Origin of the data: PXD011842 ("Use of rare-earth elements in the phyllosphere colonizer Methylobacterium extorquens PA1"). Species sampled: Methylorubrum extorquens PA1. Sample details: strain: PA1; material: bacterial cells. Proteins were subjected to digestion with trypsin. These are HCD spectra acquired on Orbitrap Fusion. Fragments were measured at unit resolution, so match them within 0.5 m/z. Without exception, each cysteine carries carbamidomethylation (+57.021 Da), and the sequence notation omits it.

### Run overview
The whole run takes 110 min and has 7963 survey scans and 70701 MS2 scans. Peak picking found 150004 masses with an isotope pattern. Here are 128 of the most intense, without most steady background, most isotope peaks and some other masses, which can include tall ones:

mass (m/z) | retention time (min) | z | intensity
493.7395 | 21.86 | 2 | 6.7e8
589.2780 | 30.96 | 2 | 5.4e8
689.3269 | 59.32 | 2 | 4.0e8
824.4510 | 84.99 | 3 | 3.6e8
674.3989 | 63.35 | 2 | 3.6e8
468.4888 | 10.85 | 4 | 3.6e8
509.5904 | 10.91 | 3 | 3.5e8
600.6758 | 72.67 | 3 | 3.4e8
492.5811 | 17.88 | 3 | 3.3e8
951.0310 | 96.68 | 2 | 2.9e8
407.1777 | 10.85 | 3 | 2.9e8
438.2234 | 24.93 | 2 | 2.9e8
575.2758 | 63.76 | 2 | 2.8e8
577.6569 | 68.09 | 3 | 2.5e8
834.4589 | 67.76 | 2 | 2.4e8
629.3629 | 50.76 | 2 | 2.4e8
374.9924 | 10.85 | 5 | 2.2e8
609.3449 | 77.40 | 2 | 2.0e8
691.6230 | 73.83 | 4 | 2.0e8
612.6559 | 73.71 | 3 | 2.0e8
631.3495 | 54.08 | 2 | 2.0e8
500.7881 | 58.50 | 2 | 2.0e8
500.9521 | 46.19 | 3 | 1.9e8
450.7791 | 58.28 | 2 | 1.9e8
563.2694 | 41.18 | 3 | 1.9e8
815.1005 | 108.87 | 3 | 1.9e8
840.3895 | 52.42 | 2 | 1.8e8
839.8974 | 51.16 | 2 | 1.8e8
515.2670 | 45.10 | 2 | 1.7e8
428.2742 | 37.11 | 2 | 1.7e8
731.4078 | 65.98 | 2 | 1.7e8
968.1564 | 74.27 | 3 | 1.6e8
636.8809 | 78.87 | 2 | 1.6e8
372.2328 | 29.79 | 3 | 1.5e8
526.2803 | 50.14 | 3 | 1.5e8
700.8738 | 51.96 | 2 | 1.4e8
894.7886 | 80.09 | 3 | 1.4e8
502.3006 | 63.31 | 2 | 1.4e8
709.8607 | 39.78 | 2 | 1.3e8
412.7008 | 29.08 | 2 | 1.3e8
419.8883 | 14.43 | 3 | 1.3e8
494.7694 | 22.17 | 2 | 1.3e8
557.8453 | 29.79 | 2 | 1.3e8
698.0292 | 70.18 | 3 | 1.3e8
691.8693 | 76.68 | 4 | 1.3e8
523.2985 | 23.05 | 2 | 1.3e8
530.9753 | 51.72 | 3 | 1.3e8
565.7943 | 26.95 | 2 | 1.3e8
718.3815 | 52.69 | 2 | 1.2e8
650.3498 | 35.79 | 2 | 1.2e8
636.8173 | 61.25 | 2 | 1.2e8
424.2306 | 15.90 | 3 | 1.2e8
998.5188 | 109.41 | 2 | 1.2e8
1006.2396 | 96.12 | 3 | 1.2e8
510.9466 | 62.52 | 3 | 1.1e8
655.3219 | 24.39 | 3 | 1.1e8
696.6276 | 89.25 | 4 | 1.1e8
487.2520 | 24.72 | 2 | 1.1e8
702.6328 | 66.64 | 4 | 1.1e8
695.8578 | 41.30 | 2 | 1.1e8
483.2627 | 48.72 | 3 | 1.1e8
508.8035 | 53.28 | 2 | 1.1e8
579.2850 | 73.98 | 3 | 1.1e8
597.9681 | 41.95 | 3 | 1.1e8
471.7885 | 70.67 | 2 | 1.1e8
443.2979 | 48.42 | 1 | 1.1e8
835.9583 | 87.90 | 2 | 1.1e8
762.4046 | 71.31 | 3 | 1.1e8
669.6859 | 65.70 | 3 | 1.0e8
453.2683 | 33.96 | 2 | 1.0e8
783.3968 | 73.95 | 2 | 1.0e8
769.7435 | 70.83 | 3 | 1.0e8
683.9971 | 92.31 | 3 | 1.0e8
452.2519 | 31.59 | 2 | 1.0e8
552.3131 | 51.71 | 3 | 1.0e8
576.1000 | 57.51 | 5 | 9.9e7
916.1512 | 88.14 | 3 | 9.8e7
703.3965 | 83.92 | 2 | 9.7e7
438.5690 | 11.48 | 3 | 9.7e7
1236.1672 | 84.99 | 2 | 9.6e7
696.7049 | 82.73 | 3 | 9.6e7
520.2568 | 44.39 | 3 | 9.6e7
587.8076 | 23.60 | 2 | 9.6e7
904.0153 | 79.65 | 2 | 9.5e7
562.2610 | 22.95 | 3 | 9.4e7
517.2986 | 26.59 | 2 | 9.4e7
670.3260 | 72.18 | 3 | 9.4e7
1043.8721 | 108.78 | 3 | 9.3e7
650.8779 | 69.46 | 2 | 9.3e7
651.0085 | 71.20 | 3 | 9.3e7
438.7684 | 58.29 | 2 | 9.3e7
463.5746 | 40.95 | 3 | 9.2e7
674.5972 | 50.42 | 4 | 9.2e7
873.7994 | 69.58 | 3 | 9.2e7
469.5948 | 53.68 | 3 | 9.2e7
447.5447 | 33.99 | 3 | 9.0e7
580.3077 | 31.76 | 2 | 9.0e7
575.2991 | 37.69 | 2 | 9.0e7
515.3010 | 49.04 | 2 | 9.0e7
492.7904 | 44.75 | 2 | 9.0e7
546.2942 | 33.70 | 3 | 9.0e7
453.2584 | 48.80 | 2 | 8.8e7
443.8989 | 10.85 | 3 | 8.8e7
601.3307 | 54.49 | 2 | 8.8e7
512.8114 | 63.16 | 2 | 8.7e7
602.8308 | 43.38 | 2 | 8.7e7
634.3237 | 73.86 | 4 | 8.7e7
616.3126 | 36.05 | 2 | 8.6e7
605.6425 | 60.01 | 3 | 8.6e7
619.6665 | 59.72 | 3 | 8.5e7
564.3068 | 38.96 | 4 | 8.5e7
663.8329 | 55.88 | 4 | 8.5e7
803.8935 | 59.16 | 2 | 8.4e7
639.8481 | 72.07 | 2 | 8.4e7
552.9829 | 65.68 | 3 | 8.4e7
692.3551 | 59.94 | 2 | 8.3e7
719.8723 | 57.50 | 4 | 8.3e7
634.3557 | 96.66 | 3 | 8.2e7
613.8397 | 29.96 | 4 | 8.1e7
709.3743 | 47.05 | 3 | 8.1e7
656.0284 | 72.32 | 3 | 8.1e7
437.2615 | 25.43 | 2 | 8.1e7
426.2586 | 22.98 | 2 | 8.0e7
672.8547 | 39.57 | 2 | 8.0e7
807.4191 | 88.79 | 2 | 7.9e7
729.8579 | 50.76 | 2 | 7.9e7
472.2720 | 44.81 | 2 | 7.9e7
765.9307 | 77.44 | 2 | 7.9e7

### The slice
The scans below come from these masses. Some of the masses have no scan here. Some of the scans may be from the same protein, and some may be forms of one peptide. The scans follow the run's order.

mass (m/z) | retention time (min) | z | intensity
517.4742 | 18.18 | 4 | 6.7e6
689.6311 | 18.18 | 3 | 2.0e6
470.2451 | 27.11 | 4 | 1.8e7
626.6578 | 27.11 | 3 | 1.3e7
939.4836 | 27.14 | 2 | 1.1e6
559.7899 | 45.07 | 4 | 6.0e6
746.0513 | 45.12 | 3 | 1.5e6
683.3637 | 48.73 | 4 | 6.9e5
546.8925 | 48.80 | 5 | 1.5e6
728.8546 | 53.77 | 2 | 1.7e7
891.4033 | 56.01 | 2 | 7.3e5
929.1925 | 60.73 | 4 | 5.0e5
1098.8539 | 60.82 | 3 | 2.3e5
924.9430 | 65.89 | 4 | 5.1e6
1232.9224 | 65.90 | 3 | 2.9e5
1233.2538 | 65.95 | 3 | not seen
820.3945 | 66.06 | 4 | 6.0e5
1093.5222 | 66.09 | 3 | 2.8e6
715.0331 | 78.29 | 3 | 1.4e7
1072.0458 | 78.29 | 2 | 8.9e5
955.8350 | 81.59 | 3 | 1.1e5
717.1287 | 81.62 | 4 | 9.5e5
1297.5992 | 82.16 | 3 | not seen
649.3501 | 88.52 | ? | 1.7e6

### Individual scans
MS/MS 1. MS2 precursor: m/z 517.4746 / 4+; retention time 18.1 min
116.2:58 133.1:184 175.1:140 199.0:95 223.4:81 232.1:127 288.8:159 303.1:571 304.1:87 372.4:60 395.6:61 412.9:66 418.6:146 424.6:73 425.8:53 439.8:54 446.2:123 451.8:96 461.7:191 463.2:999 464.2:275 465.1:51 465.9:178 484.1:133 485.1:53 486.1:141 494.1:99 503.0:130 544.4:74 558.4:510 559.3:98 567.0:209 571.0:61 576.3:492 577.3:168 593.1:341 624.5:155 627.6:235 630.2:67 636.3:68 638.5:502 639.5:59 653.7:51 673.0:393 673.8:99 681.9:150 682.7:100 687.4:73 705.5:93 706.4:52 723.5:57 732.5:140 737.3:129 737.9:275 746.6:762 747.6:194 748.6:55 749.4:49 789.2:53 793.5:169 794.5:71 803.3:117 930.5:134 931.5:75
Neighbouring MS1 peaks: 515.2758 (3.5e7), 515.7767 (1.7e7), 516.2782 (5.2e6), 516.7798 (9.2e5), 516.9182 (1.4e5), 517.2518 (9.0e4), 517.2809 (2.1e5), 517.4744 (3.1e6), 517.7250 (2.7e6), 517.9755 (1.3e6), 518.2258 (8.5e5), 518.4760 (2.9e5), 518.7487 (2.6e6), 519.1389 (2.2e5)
Fragment matches:
175.1 y1
303.1 y3
463.2 y4
232.1 y4²⁺
576.3 y5
288.8 y5²⁺
705.5 y6
630.2 b6
793.5 b7
930.5 b8
465.9 b8²⁺
494.1 b9²⁺
558.4 b10²⁺
638.5 b11²⁺
681.9 b12²⁺
746.6 b13²⁺
803.3 b14²⁺
446.2 y4-NH3
673.0 b12-H2O²⁺
737.3 b13-H2O²⁺
464.2 y4 M+1
577.3 y5 M+1
706.4 y6 M+1
794.5 b7 M+1
931.5 b8 M+1
Candidates: {"ADREGTYHGQCSELCGAR": 0.99}
Source protein: Cytochrome c oxidase subunit 2 (Mchl_3587, B7KVJ9, Methylorubrum extorquens)

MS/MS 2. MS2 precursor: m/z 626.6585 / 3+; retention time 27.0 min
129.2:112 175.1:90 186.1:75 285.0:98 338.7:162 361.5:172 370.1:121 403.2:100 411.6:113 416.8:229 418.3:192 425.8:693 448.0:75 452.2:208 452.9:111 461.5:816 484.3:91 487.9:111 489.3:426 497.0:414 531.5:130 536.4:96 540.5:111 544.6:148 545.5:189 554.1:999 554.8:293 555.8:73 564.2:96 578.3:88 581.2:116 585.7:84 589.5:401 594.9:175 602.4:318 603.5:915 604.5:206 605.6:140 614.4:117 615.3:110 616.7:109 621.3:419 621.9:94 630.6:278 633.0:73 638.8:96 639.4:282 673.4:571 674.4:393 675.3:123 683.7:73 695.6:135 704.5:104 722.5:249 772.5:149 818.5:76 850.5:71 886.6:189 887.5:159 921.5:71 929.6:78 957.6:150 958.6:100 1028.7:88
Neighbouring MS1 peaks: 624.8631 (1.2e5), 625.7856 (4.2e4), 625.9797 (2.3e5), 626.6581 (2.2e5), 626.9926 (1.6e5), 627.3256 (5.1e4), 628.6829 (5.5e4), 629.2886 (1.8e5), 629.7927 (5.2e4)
Fragment matches:
175.1 y1
418.3 y4
489.3 y5
602.4 y6
673.4 y7
772.5 y8
886.6 y9
957.6 y10
1028.7 y11
850.5 b7
425.8 b7²⁺
921.5 b8
461.5 b8²⁺
497.0 b9²⁺
554.1 b10²⁺
603.5 b11²⁺
695.6 b13²⁺
487.9 b9-H2O²⁺ or b14³⁺
958.6 y10 M+1
Candidates: {"EALRDHQAANVALAGGER": 0.99}
Source protein: DUF305 domain-containing protein (BK022_10350, A0A1S1P4X6, Methylorubrum extorquens)

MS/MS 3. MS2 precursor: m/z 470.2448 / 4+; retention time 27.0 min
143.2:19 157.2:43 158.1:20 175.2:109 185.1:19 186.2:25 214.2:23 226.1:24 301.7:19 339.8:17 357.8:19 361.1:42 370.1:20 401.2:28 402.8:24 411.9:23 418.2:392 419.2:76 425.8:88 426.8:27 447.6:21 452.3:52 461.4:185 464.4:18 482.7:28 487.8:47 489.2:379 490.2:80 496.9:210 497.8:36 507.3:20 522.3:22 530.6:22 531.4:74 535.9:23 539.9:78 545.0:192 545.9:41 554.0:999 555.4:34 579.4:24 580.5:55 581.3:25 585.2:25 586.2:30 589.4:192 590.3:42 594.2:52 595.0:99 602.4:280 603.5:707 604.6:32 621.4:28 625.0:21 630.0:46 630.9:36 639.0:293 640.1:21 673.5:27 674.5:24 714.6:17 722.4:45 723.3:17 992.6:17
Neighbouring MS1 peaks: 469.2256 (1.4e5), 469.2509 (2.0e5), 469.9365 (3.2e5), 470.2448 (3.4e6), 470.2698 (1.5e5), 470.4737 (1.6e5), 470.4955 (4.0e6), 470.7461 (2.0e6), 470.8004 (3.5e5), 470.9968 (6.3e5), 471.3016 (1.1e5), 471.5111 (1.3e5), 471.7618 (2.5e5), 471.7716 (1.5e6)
Same neutral mass as scan 2, at another charge and at about the same time. Recurring here: scan 2's b9²⁺, b10²⁺, b11²⁺, y1, y4, y5, y6 and y7.
Fragment matches:
175.2 y1
361.1 y3
418.2 y4
489.2 y5
602.4 y6
673.5 y7
722.4 b6
425.8 b7²⁺
461.4 b8²⁺
496.9 b9²⁺
554.0 b10²⁺
603.5 b11²⁺
639.0 b12²⁺
401.2 y4-NH3
452.3 b4-H2O
545.0 b10-H2O²⁺
419.2 y4 M+1
490.2 y5 M+1
723.3 b6 M+1
Candidates: {"EALRDHQAANVALAGGER": 0.99}
Source protein: DUF305 domain-containing protein (BK022_10350, A0A1S1P4X6, Methylorubrum extorquens)

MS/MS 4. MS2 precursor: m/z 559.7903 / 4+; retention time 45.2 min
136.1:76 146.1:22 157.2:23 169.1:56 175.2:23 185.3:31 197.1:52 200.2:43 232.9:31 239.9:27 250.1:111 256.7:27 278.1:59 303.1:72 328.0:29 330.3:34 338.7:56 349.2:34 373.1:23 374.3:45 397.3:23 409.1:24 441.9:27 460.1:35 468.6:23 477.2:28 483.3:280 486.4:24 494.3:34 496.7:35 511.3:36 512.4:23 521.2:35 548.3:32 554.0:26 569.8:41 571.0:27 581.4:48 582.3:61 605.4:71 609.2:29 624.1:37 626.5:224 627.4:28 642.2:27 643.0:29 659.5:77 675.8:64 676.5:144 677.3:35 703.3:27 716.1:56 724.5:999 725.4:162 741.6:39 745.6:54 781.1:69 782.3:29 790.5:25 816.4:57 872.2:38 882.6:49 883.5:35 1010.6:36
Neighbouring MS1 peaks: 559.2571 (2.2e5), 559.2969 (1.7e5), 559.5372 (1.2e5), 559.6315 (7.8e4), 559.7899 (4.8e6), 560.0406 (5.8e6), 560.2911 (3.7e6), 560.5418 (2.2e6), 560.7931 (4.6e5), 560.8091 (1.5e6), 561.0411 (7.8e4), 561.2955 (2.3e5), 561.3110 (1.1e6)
Fragment matches:
175.2 y1
374.3 y3
511.3 y4
582.3 y5
745.6 y6
882.6 y7
1010.6 y8
569.8 y9²⁺
626.5 y10²⁺
724.5 y12²⁺
483.3 y12³⁺
781.1 y13²⁺
278.1 b2
349.2 b3
477.2 b4
605.4 b5
250.1 a2
136.1 Y immonium
883.5 y7 M+1
Candidates: {"NYAQQALPVLQQHYAHAQR": 0.99}
Source protein: DUF305 domain-containing protein (BK022_10350, A0A1S1P4X6, Methylorubrum extorquens)

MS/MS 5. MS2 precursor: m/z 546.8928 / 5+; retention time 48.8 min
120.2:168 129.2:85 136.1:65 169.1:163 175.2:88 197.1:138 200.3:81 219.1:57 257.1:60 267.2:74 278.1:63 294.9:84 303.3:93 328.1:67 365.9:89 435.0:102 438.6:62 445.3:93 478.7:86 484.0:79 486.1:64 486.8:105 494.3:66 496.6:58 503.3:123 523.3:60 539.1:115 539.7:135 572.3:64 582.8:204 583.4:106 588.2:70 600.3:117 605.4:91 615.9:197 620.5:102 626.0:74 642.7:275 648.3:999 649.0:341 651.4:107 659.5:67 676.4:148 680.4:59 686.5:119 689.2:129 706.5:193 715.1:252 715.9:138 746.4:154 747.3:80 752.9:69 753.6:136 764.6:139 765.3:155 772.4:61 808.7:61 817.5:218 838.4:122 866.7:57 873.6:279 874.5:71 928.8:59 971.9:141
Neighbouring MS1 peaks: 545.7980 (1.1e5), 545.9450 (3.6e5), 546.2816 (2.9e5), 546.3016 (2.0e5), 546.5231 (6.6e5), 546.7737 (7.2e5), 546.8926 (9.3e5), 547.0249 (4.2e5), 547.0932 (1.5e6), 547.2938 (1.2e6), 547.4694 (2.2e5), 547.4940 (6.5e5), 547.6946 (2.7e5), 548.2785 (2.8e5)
Against scan 4, the neutral mass is about 494.30 Da heavier. Recurring here: that scan's b2, b5 and y1. Moved by the same mass, divided by the ion's charge: scan 4's y10²⁺ to 873.6 (y15²⁺ here), y12²⁺ to 971.9 (y17²⁺ here), y12³⁺ to 648.3 (y17³⁺ here).
Fragment matches:
175.2 y1
303.3 y3
257.1 y5²⁺
435.0 y8²⁺
503.3 y9²⁺
539.1 y10²⁺
620.5 y11²⁺
689.2 y12²⁺
752.9 y13²⁺
873.6 y15²⁺
582.8 y15³⁺
971.9 y17²⁺
648.3 y17³⁺
278.1 b2
605.4 b5
676.4 b6
746.4 b13²⁺
651.4 y6-H2O
588.2 b5-NH3
772.4 b7-NH3
136.1 Y immonium
Candidates: {"NYAQQALPVLQQHYAHAQRLPGAR": 0.99}
Source protein: DUF305 domain-containing protein (BK022_10350, A0A1S1P4X6, Methylorubrum extorquens)

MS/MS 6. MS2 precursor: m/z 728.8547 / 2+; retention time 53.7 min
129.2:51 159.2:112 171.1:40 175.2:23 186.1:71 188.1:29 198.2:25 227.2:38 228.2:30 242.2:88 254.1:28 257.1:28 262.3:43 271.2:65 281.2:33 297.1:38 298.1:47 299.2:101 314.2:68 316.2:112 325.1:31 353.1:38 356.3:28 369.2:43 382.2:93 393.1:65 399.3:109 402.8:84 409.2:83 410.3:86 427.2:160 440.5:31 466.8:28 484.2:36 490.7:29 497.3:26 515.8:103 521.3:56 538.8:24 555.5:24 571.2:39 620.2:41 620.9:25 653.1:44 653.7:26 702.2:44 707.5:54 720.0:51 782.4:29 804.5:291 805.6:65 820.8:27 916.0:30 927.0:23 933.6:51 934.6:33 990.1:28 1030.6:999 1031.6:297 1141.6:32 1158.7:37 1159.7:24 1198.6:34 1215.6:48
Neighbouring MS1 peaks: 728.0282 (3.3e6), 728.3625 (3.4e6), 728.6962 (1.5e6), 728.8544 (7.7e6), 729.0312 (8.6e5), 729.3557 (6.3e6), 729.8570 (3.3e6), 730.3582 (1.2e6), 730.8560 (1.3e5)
Fragment matches:
175.2 y1
262.3 y2
393.1 y3
521.3 y4
707.5 y5
804.5 y6
402.8 y6²⁺
933.6 y7
1030.6 y8
515.8 y8²⁺
1158.7 y9
1215.6 y10
129.2 b2
242.2 b3
299.2 b4
427.2 b5
1141.6 y9-NH3
1198.6 y10-NH3
281.2 b4-H2O
409.2 b5-H2O
410.3 b5-NH3
271.2 a4
399.3 a5
720.0 precursor-H2O²⁺
159.2 W immonium
805.6 y6 M+1
934.6 y7 M+1
1031.6 y8 M+1
1159.7 y9 M+1
Candidates: {"AGIGQPEPWQMSR": 0.99}
Source protein: Cytochrome c oxidase subunit 2 (Mchl_3587, B7KVJ9, Methylorubrum extorquens)

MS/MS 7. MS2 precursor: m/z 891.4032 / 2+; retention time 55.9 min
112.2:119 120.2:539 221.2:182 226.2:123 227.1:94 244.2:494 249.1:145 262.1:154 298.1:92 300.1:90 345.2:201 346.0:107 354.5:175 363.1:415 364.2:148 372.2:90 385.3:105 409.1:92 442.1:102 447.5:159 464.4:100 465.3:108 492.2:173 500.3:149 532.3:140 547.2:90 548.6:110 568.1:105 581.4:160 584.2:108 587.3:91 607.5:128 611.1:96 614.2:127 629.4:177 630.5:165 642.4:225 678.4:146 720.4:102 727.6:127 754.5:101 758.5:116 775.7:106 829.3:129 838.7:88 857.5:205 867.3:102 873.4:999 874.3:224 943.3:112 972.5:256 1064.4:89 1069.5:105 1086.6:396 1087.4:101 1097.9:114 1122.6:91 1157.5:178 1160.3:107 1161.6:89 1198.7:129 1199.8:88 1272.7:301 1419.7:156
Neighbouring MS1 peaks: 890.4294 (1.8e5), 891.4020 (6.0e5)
Fragment matches:
244.2 y2
372.2 y3
500.3 y4
629.4 y5
758.5 y6
873.4 y7
972.5 y8
1086.6 y9
1157.5 y10
1272.7 y11
1419.7 y12
262.1 b3
363.1 b4
226.2 y2-H2O
1069.5 y9-NH3
345.2 b4-H2O
492.2 b5-H2O
678.4 b7-H2O
120.2 F immonium
364.2 b4 M+1
874.3 y7 M+1
Candidates: {"GGFTFDANVDEEQQPK": 0.99}
Source protein: Cytochrome c oxidase subunit 2 (Mchl_3587, B7KVJ9, Methylorubrum extorquens)

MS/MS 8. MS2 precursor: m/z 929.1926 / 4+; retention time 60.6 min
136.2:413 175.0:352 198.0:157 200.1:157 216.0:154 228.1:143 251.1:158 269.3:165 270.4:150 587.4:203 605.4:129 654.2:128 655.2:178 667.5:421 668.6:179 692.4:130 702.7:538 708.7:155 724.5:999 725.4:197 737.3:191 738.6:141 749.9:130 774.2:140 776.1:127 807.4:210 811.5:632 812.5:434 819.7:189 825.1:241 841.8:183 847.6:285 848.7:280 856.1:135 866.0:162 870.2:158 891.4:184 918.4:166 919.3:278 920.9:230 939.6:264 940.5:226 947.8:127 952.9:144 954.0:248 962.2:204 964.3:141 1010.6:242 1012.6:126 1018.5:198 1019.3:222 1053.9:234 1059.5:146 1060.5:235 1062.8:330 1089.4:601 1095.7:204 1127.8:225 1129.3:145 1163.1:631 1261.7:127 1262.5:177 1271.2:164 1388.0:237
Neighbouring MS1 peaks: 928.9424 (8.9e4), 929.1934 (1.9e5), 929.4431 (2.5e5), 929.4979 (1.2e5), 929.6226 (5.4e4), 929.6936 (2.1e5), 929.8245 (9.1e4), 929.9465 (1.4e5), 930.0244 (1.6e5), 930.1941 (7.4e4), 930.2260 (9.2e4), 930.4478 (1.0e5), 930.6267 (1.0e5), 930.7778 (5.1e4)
Fragment matches:
175.0 y1
667.5 y6
724.5 y7
811.5 y8
939.6 y9
1010.6 y10
587.4 y11²⁺
738.6 b6
918.4 b15²⁺
962.2 b16²⁺
1018.5 b17²⁺
708.7 b18³⁺
1127.8 b19²⁺
1163.1 b20²⁺
776.1 b20³⁺
1388.0 b24²⁺
1261.7 b22-H2O²⁺
136.2 Y immonium
668.6 y6 M+1
725.4 y7 M+1
Candidates: {"FDRVYGQQQVMAHQM(+15.99)SISMAQSYAQSGPNPALR with an M+1 precursor": 0.90}
Source protein: DUF305 domain-containing protein (BK022_10350, A0A1S1P4X6, Methylorubrum extorquens)

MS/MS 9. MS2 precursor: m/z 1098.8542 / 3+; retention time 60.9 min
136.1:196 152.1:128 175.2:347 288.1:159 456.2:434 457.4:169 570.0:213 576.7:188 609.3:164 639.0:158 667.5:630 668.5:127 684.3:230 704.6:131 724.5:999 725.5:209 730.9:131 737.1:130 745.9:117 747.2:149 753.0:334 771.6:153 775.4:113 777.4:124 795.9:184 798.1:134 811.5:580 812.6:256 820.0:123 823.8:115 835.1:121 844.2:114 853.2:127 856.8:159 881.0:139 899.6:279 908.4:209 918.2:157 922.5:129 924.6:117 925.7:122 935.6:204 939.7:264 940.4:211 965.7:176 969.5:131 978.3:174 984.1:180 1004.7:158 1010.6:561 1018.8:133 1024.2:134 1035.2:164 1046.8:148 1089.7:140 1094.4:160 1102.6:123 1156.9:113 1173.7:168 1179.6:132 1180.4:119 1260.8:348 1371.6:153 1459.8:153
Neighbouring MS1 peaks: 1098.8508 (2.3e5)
Fragment matches:
175.2 y1
456.2 y4
667.5 y6
724.5 y7
811.5 y8
1010.6 y10
1173.7 y11
1260.8 y12
795.9 y15²⁺
753.0 b13²⁺
853.2 b15²⁺
844.2 b15-H2O²⁺
922.5 a8 or y9-NH3
939.7 y18²⁺ or y9
1459.8 y14 or b27-H2O²⁺
136.1 Y immonium
668.5 y6 M+1
725.5 y7 M+1
812.6 y8 M+1
Candidates: {"VYGQQQVM(+15.99)AHQMSISMAQSYAQSGPNPALR": 0.50, "VYGQQQVMAHQM(+15.99)SISMAQSYAQSGPNPALR": 0.45, "VYGQQQVMAHQMSISM(+15.99)AQSYAQSGPNPALR": 0.05}
These differ only in where the modification sits.
Source protein: DUF305 domain-containing protein (BK022_10350, A0A1S1P4X6, Methylorubrum extorquens)

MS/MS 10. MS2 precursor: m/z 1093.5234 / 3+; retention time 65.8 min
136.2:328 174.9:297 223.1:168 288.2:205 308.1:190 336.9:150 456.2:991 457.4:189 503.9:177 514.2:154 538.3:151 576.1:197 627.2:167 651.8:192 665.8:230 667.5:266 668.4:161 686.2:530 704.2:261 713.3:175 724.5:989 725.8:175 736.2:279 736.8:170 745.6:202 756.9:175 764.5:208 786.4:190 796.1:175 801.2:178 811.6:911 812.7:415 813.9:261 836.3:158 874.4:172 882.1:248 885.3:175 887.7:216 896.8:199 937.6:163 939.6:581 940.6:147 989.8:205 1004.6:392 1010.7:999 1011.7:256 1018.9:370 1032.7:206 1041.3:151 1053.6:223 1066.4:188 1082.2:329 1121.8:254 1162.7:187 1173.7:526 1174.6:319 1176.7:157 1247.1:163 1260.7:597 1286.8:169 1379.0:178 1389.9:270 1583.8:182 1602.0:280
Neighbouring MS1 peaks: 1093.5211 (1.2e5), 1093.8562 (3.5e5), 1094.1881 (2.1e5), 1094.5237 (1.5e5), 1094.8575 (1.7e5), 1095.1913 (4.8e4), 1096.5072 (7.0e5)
Fragment matches:
288.2 y2
456.2 y4
667.5 y6
724.5 y7
811.6 y8
939.6 y9
1010.7 y10
1173.7 y11
1260.7 y12
796.1 y15²⁺
704.2 b6
1602.0 b14
1053.6 b19²⁺
786.4 b7-NH3
1583.8 b14-H2O
136.2 Y immonium
457.4 y4 M+1
812.7 y8 M+1
940.6 y9 M+1
1011.7 y10 M+1
1174.6 y11 M+1
Candidates: {"VYGQQQVMAHQMSISMAQSYAQSGPNPALR": 0.99}
Source protein: DUF305 domain-containing protein (BK022_10350, A0A1S1P4X6, Methylorubrum extorquens)

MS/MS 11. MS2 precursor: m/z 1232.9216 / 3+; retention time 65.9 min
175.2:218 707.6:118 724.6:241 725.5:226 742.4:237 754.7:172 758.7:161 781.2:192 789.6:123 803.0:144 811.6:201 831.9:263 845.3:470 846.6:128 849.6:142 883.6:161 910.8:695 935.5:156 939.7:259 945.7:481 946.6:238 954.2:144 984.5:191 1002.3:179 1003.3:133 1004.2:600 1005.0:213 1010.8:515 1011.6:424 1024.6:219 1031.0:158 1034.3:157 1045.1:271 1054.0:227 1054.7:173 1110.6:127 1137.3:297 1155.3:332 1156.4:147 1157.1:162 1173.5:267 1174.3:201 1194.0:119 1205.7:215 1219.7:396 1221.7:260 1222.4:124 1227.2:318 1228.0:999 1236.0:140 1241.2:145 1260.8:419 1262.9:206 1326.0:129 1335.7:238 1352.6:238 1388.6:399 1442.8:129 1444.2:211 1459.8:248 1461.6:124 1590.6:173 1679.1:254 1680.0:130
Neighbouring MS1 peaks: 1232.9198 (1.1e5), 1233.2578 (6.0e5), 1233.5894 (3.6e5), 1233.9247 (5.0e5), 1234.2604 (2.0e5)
Relative to scan 10, this peptide measures about 418.19 Da heavier. Recurring here: scan 10's y7, y8 and y12. Shifted by that mass, divided by the ion's charge: that scan's b19²⁺ to 1262.9 (b22²⁺ here).
Fragment matches:
175.2 y1
724.6 y7
811.6 y8
1260.8 y12
1388.6 y13
1459.8 y14
1590.6 y29²⁺
1221.7 b10
781.2 b13²⁺
845.3 b14²⁺
910.8 b15²⁺
954.2 b16²⁺
1054.0 b18²⁺
1155.3 b20²⁺
1262.9 b22²⁺
707.6 y7-NH3
1442.8 y14-NH3
1045.1 b18-H2O²⁺
1110.6 b19-H2O²⁺
939.7 y9 or y18²⁺
1010.8 y10 or b17²⁺
1173.5 y22²⁺ or y11
1352.6 y25²⁺ or b11
1227.2 precursor-H2O³⁺
Candidates: {"FDRVYGQQQVMAHQMSISMAQSYAQSGPNPALR": 0.99}
Source protein: DUF305 domain-containing protein (BK022_10350, A0A1S1P4X6, Methylorubrum extorquens)

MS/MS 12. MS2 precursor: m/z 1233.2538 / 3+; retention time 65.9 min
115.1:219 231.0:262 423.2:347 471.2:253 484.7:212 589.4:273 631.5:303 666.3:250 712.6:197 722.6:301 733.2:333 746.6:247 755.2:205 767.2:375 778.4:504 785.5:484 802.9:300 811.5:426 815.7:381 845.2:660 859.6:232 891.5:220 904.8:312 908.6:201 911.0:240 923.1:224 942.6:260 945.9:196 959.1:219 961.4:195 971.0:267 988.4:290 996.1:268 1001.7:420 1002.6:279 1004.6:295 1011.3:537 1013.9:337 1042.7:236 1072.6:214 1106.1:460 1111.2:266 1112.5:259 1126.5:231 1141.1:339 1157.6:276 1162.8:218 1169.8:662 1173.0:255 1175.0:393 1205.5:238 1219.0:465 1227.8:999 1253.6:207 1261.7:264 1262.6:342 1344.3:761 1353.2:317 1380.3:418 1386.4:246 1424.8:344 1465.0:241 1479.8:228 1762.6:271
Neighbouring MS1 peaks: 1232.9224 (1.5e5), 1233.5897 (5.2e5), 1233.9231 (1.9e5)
Fragment matches: no ion series assigned
Candidates: unidentified

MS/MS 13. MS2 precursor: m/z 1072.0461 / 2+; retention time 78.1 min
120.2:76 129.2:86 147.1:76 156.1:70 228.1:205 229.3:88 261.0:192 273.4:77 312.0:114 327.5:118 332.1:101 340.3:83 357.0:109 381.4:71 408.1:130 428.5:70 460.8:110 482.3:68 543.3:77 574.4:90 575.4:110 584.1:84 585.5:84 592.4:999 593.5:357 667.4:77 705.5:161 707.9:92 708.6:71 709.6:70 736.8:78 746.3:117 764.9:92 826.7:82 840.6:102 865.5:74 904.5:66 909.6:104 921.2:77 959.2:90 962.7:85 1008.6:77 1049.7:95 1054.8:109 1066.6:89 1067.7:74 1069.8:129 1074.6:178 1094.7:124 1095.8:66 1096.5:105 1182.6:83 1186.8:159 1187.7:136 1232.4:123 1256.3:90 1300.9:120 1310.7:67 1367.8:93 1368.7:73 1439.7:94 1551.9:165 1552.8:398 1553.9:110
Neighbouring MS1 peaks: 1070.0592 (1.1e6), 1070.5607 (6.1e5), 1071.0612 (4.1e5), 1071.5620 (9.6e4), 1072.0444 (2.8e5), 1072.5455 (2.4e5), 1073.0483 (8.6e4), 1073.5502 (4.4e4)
Fragment matches:
147.1 y1
261.0 y3
408.1 y4
592.4 y6
705.5 y7
962.7 y9
1049.7 y10
1186.8 y11
228.1 b2
327.5 b3
428.5 b4
1094.7 b10
1367.8 b12
1551.9 b14
129.2 y1-H2O
574.4 y6-H2O
575.4 y6-NH3
826.7 b8-H2O
1066.6 a10
120.2 F immonium
593.5 y6 M+1
1095.8 b10 M+1
1187.7 y11 M+1
1368.7 b12 M+1
Candidates: {"VQVTSDDVIHSWAIPSFGGK": 0.99}
Source protein: Cytochrome c oxidase subunit 2 (Mchl_3587, B7KVJ9, Methylorubrum extorquens)

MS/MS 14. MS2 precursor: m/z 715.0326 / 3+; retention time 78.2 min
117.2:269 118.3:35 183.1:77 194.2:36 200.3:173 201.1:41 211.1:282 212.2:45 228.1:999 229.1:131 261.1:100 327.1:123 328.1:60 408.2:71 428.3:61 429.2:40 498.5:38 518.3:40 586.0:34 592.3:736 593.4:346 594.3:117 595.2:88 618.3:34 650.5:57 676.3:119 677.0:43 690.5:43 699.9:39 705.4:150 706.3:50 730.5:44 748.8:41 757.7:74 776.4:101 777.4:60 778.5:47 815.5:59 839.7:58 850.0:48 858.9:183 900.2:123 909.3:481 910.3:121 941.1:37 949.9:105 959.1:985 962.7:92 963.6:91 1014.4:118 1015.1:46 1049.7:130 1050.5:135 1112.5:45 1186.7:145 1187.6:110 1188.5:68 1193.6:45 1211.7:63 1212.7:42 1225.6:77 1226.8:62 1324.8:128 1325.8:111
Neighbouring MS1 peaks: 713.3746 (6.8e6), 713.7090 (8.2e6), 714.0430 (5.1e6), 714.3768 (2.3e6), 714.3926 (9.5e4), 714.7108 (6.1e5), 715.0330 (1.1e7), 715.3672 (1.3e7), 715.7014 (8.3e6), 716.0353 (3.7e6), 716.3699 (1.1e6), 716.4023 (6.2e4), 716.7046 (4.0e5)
Same neutral mass as scan 13, at another charge and at about the same time. Recurring here: scan 13's b4, y3, y4, y6, y7, y9, y10 and y11.
Fragment matches:
261.1 y3
408.2 y4
592.3 y6
705.4 y7
776.4 y8
962.7 y9
1049.7 y10
1186.7 y11
650.5 y12²⁺
699.9 y13²⁺
858.9 y16²⁺
909.3 y17²⁺
228.1 b2
327.1 b3
428.3 b4
211.1 b2-NH3
200.3 a2
593.4 y6 M+1
706.3 y7 M+1
777.4 y8 M+1
1187.6 y11 M+1
Candidates: {"VQVTSDDVIHSWAIPSFGGK": 0.99}
Source protein: Cytochrome c oxidase subunit 2 (Mchl_3587, B7KVJ9, Methylorubrum extorquens)

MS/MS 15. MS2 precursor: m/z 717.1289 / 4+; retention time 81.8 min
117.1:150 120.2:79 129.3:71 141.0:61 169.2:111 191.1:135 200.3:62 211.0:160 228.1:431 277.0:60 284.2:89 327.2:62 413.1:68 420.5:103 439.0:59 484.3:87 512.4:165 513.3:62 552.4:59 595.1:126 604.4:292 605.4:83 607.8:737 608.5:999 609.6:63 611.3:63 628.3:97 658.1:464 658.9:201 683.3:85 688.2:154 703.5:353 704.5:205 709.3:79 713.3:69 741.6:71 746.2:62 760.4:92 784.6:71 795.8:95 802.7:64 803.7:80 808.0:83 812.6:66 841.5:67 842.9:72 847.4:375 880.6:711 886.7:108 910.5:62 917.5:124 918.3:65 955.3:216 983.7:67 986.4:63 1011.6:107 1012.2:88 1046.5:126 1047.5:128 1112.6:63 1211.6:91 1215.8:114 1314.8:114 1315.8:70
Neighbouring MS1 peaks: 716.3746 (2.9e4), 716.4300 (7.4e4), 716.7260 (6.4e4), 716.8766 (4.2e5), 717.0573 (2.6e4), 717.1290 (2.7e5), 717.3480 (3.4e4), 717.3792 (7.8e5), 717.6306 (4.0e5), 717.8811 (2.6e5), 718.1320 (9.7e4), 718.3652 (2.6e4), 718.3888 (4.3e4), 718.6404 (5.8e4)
Relative to scan 13, the neutral mass is about 722.41 Da heavier. Shared peaks include scan 13's b2 and b3. Shifted by that mass: scan 13's y3 to 983.7 (y10 here), y6 to 1314.8 (y13 here).
Fragment matches:
628.3 y6
983.7 y10
1314.8 y13
658.1 y13²⁺
439.0 y13³⁺
842.9 y16²⁺
886.7 y17²⁺
955.3 y18²⁺
1011.6 y19²⁺
746.2 y21³⁺
784.6 y22³⁺
847.4 y24³⁺
228.1 b2
327.2 b3
611.3 y6-NH3
1112.6 y11-H2O
211.0 b2-NH3
200.3 a2
120.2 F immonium
1315.8 y13 M+1
Candidates: {"VQVTSDDVIHSWAIPSFGGKIDAIPGR": 0.99}
Source protein: Cytochrome c oxidase subunit 2 (Mchl_3587, B7KVJ9, Methylorubrum extorquens)

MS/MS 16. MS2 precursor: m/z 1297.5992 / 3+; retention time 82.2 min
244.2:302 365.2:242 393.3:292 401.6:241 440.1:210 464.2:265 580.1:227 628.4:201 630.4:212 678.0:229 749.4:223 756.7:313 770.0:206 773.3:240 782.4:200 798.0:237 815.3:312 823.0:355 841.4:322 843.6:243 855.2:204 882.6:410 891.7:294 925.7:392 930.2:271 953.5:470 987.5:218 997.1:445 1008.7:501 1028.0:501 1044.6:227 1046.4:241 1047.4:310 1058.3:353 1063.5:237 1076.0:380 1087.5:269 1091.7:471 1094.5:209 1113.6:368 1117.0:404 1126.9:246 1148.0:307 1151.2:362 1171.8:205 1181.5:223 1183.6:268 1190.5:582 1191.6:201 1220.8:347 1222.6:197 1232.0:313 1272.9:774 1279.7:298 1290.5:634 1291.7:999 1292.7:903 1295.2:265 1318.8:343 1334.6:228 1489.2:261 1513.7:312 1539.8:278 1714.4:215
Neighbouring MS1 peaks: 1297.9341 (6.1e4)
Fragment matches: no ion series assigned
Candidates: no reliable match

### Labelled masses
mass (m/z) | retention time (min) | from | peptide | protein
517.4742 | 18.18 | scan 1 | ADREGTYHGQCSELCGAR | Cytochrome c oxidase subunit 2 (B7KVJ9)
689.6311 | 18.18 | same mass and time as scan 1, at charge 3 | ADREGTYHGQCSELCGAR | Cytochrome c oxidase subunit 2 (B7KVJ9)
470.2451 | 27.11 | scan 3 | EALRDHQAANVALAGGER | DUF305 domain-containing protein (A0A1S1P4X6)
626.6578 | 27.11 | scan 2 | EALRDHQAANVALAGGER | DUF305 domain-containing protein (A0A1S1P4X6)
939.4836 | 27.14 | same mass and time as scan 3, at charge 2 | EALRDHQAANVALAGGER | DUF305 domain-containing protein (A0A1S1P4X6)
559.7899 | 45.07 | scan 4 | NYAQQALPVLQQHYAHAQR | DUF305 domain-containing protein (A0A1S1P4X6)
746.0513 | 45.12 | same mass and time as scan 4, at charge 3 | NYAQQALPVLQQHYAHAQR | DUF305 domain-containing protein (A0A1S1P4X6)
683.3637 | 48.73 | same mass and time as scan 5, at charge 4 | NYAQQALPVLQQHYAHAQRLPGAR | DUF305 domain-containing protein (A0A1S1P4X6)
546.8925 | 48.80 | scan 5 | NYAQQALPVLQQHYAHAQRLPGAR | DUF305 domain-containing protein (A0A1S1P4X6)
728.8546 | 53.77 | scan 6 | AGIGQPEPWQMSR | Cytochrome c oxidase subunit 2 (B7KVJ9)
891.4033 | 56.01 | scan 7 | GGFTFDANVDEEQQPK | Cytochrome c oxidase subunit 2 (B7KVJ9)
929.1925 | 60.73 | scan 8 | FDRVYGQQQVMAHQM(+15.99)SISMAQSYAQSGPNPALR with an M+1 precursor | DUF305 domain-containing protein (A0A1S1P4X6)
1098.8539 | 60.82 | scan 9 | VYGQQQVM(+15.99)AHQMSISMAQSYAQSGPNPALR (site uncertain) | DUF305 domain-containing protein (A0A1S1P4X6)
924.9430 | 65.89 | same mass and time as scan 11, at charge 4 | FDRVYGQQQVMAHQMSISMAQSYAQSGPNPALR | DUF305 domain-containing protein (A0A1S1P4X6)
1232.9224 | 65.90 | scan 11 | FDRVYGQQQVMAHQMSISMAQSYAQSGPNPALR | DUF305 domain-containing protein (A0A1S1P4X6)
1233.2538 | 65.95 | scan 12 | unknown | -
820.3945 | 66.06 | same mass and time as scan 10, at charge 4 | VYGQQQVMAHQMSISMAQSYAQSGPNPALR | DUF305 domain-containing protein (A0A1S1P4X6)
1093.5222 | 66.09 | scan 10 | VYGQQQVMAHQMSISMAQSYAQSGPNPALR | DUF305 domain-containing protein (A0A1S1P4X6)
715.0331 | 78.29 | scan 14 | VQVTSDDVIHSWAIPSFGGK | Cytochrome c oxidase subunit 2 (B7KVJ9)
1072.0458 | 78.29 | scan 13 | VQVTSDDVIHSWAIPSFGGK | Cytochrome c oxidase subunit 2 (B7KVJ9)
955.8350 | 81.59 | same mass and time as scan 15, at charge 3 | VQVTSDDVIHSWAIPSFGGKIDAIPGR | Cytochrome c oxidase subunit 2 (B7KVJ9)
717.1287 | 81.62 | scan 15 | VQVTSDDVIHSWAIPSFGGKIDAIPGR | Cytochrome c oxidase subunit 2 (B7KVJ9)
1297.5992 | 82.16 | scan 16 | unknown | -
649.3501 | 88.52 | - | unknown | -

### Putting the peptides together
- Scans 1, 6, 7, 13, 14 and 15: 5 peptides of Cytochrome c oxidase subunit 2 (Mchl_3587, B7KVJ9, Methylorubrum extorquens). These scans cover residues 30-42, 155-170, 188-214 and 222-239 of its 279 residues.
- Scans 2, 3, 4, 5, 8, 9, 10 and 11: 5 peptides of DUF305 domain-containing protein (BK022_10350, A0A1S1P4X6, Methylorubrum extorquens). These scans cover residues 60-77 and 180-236 of its 236 residues.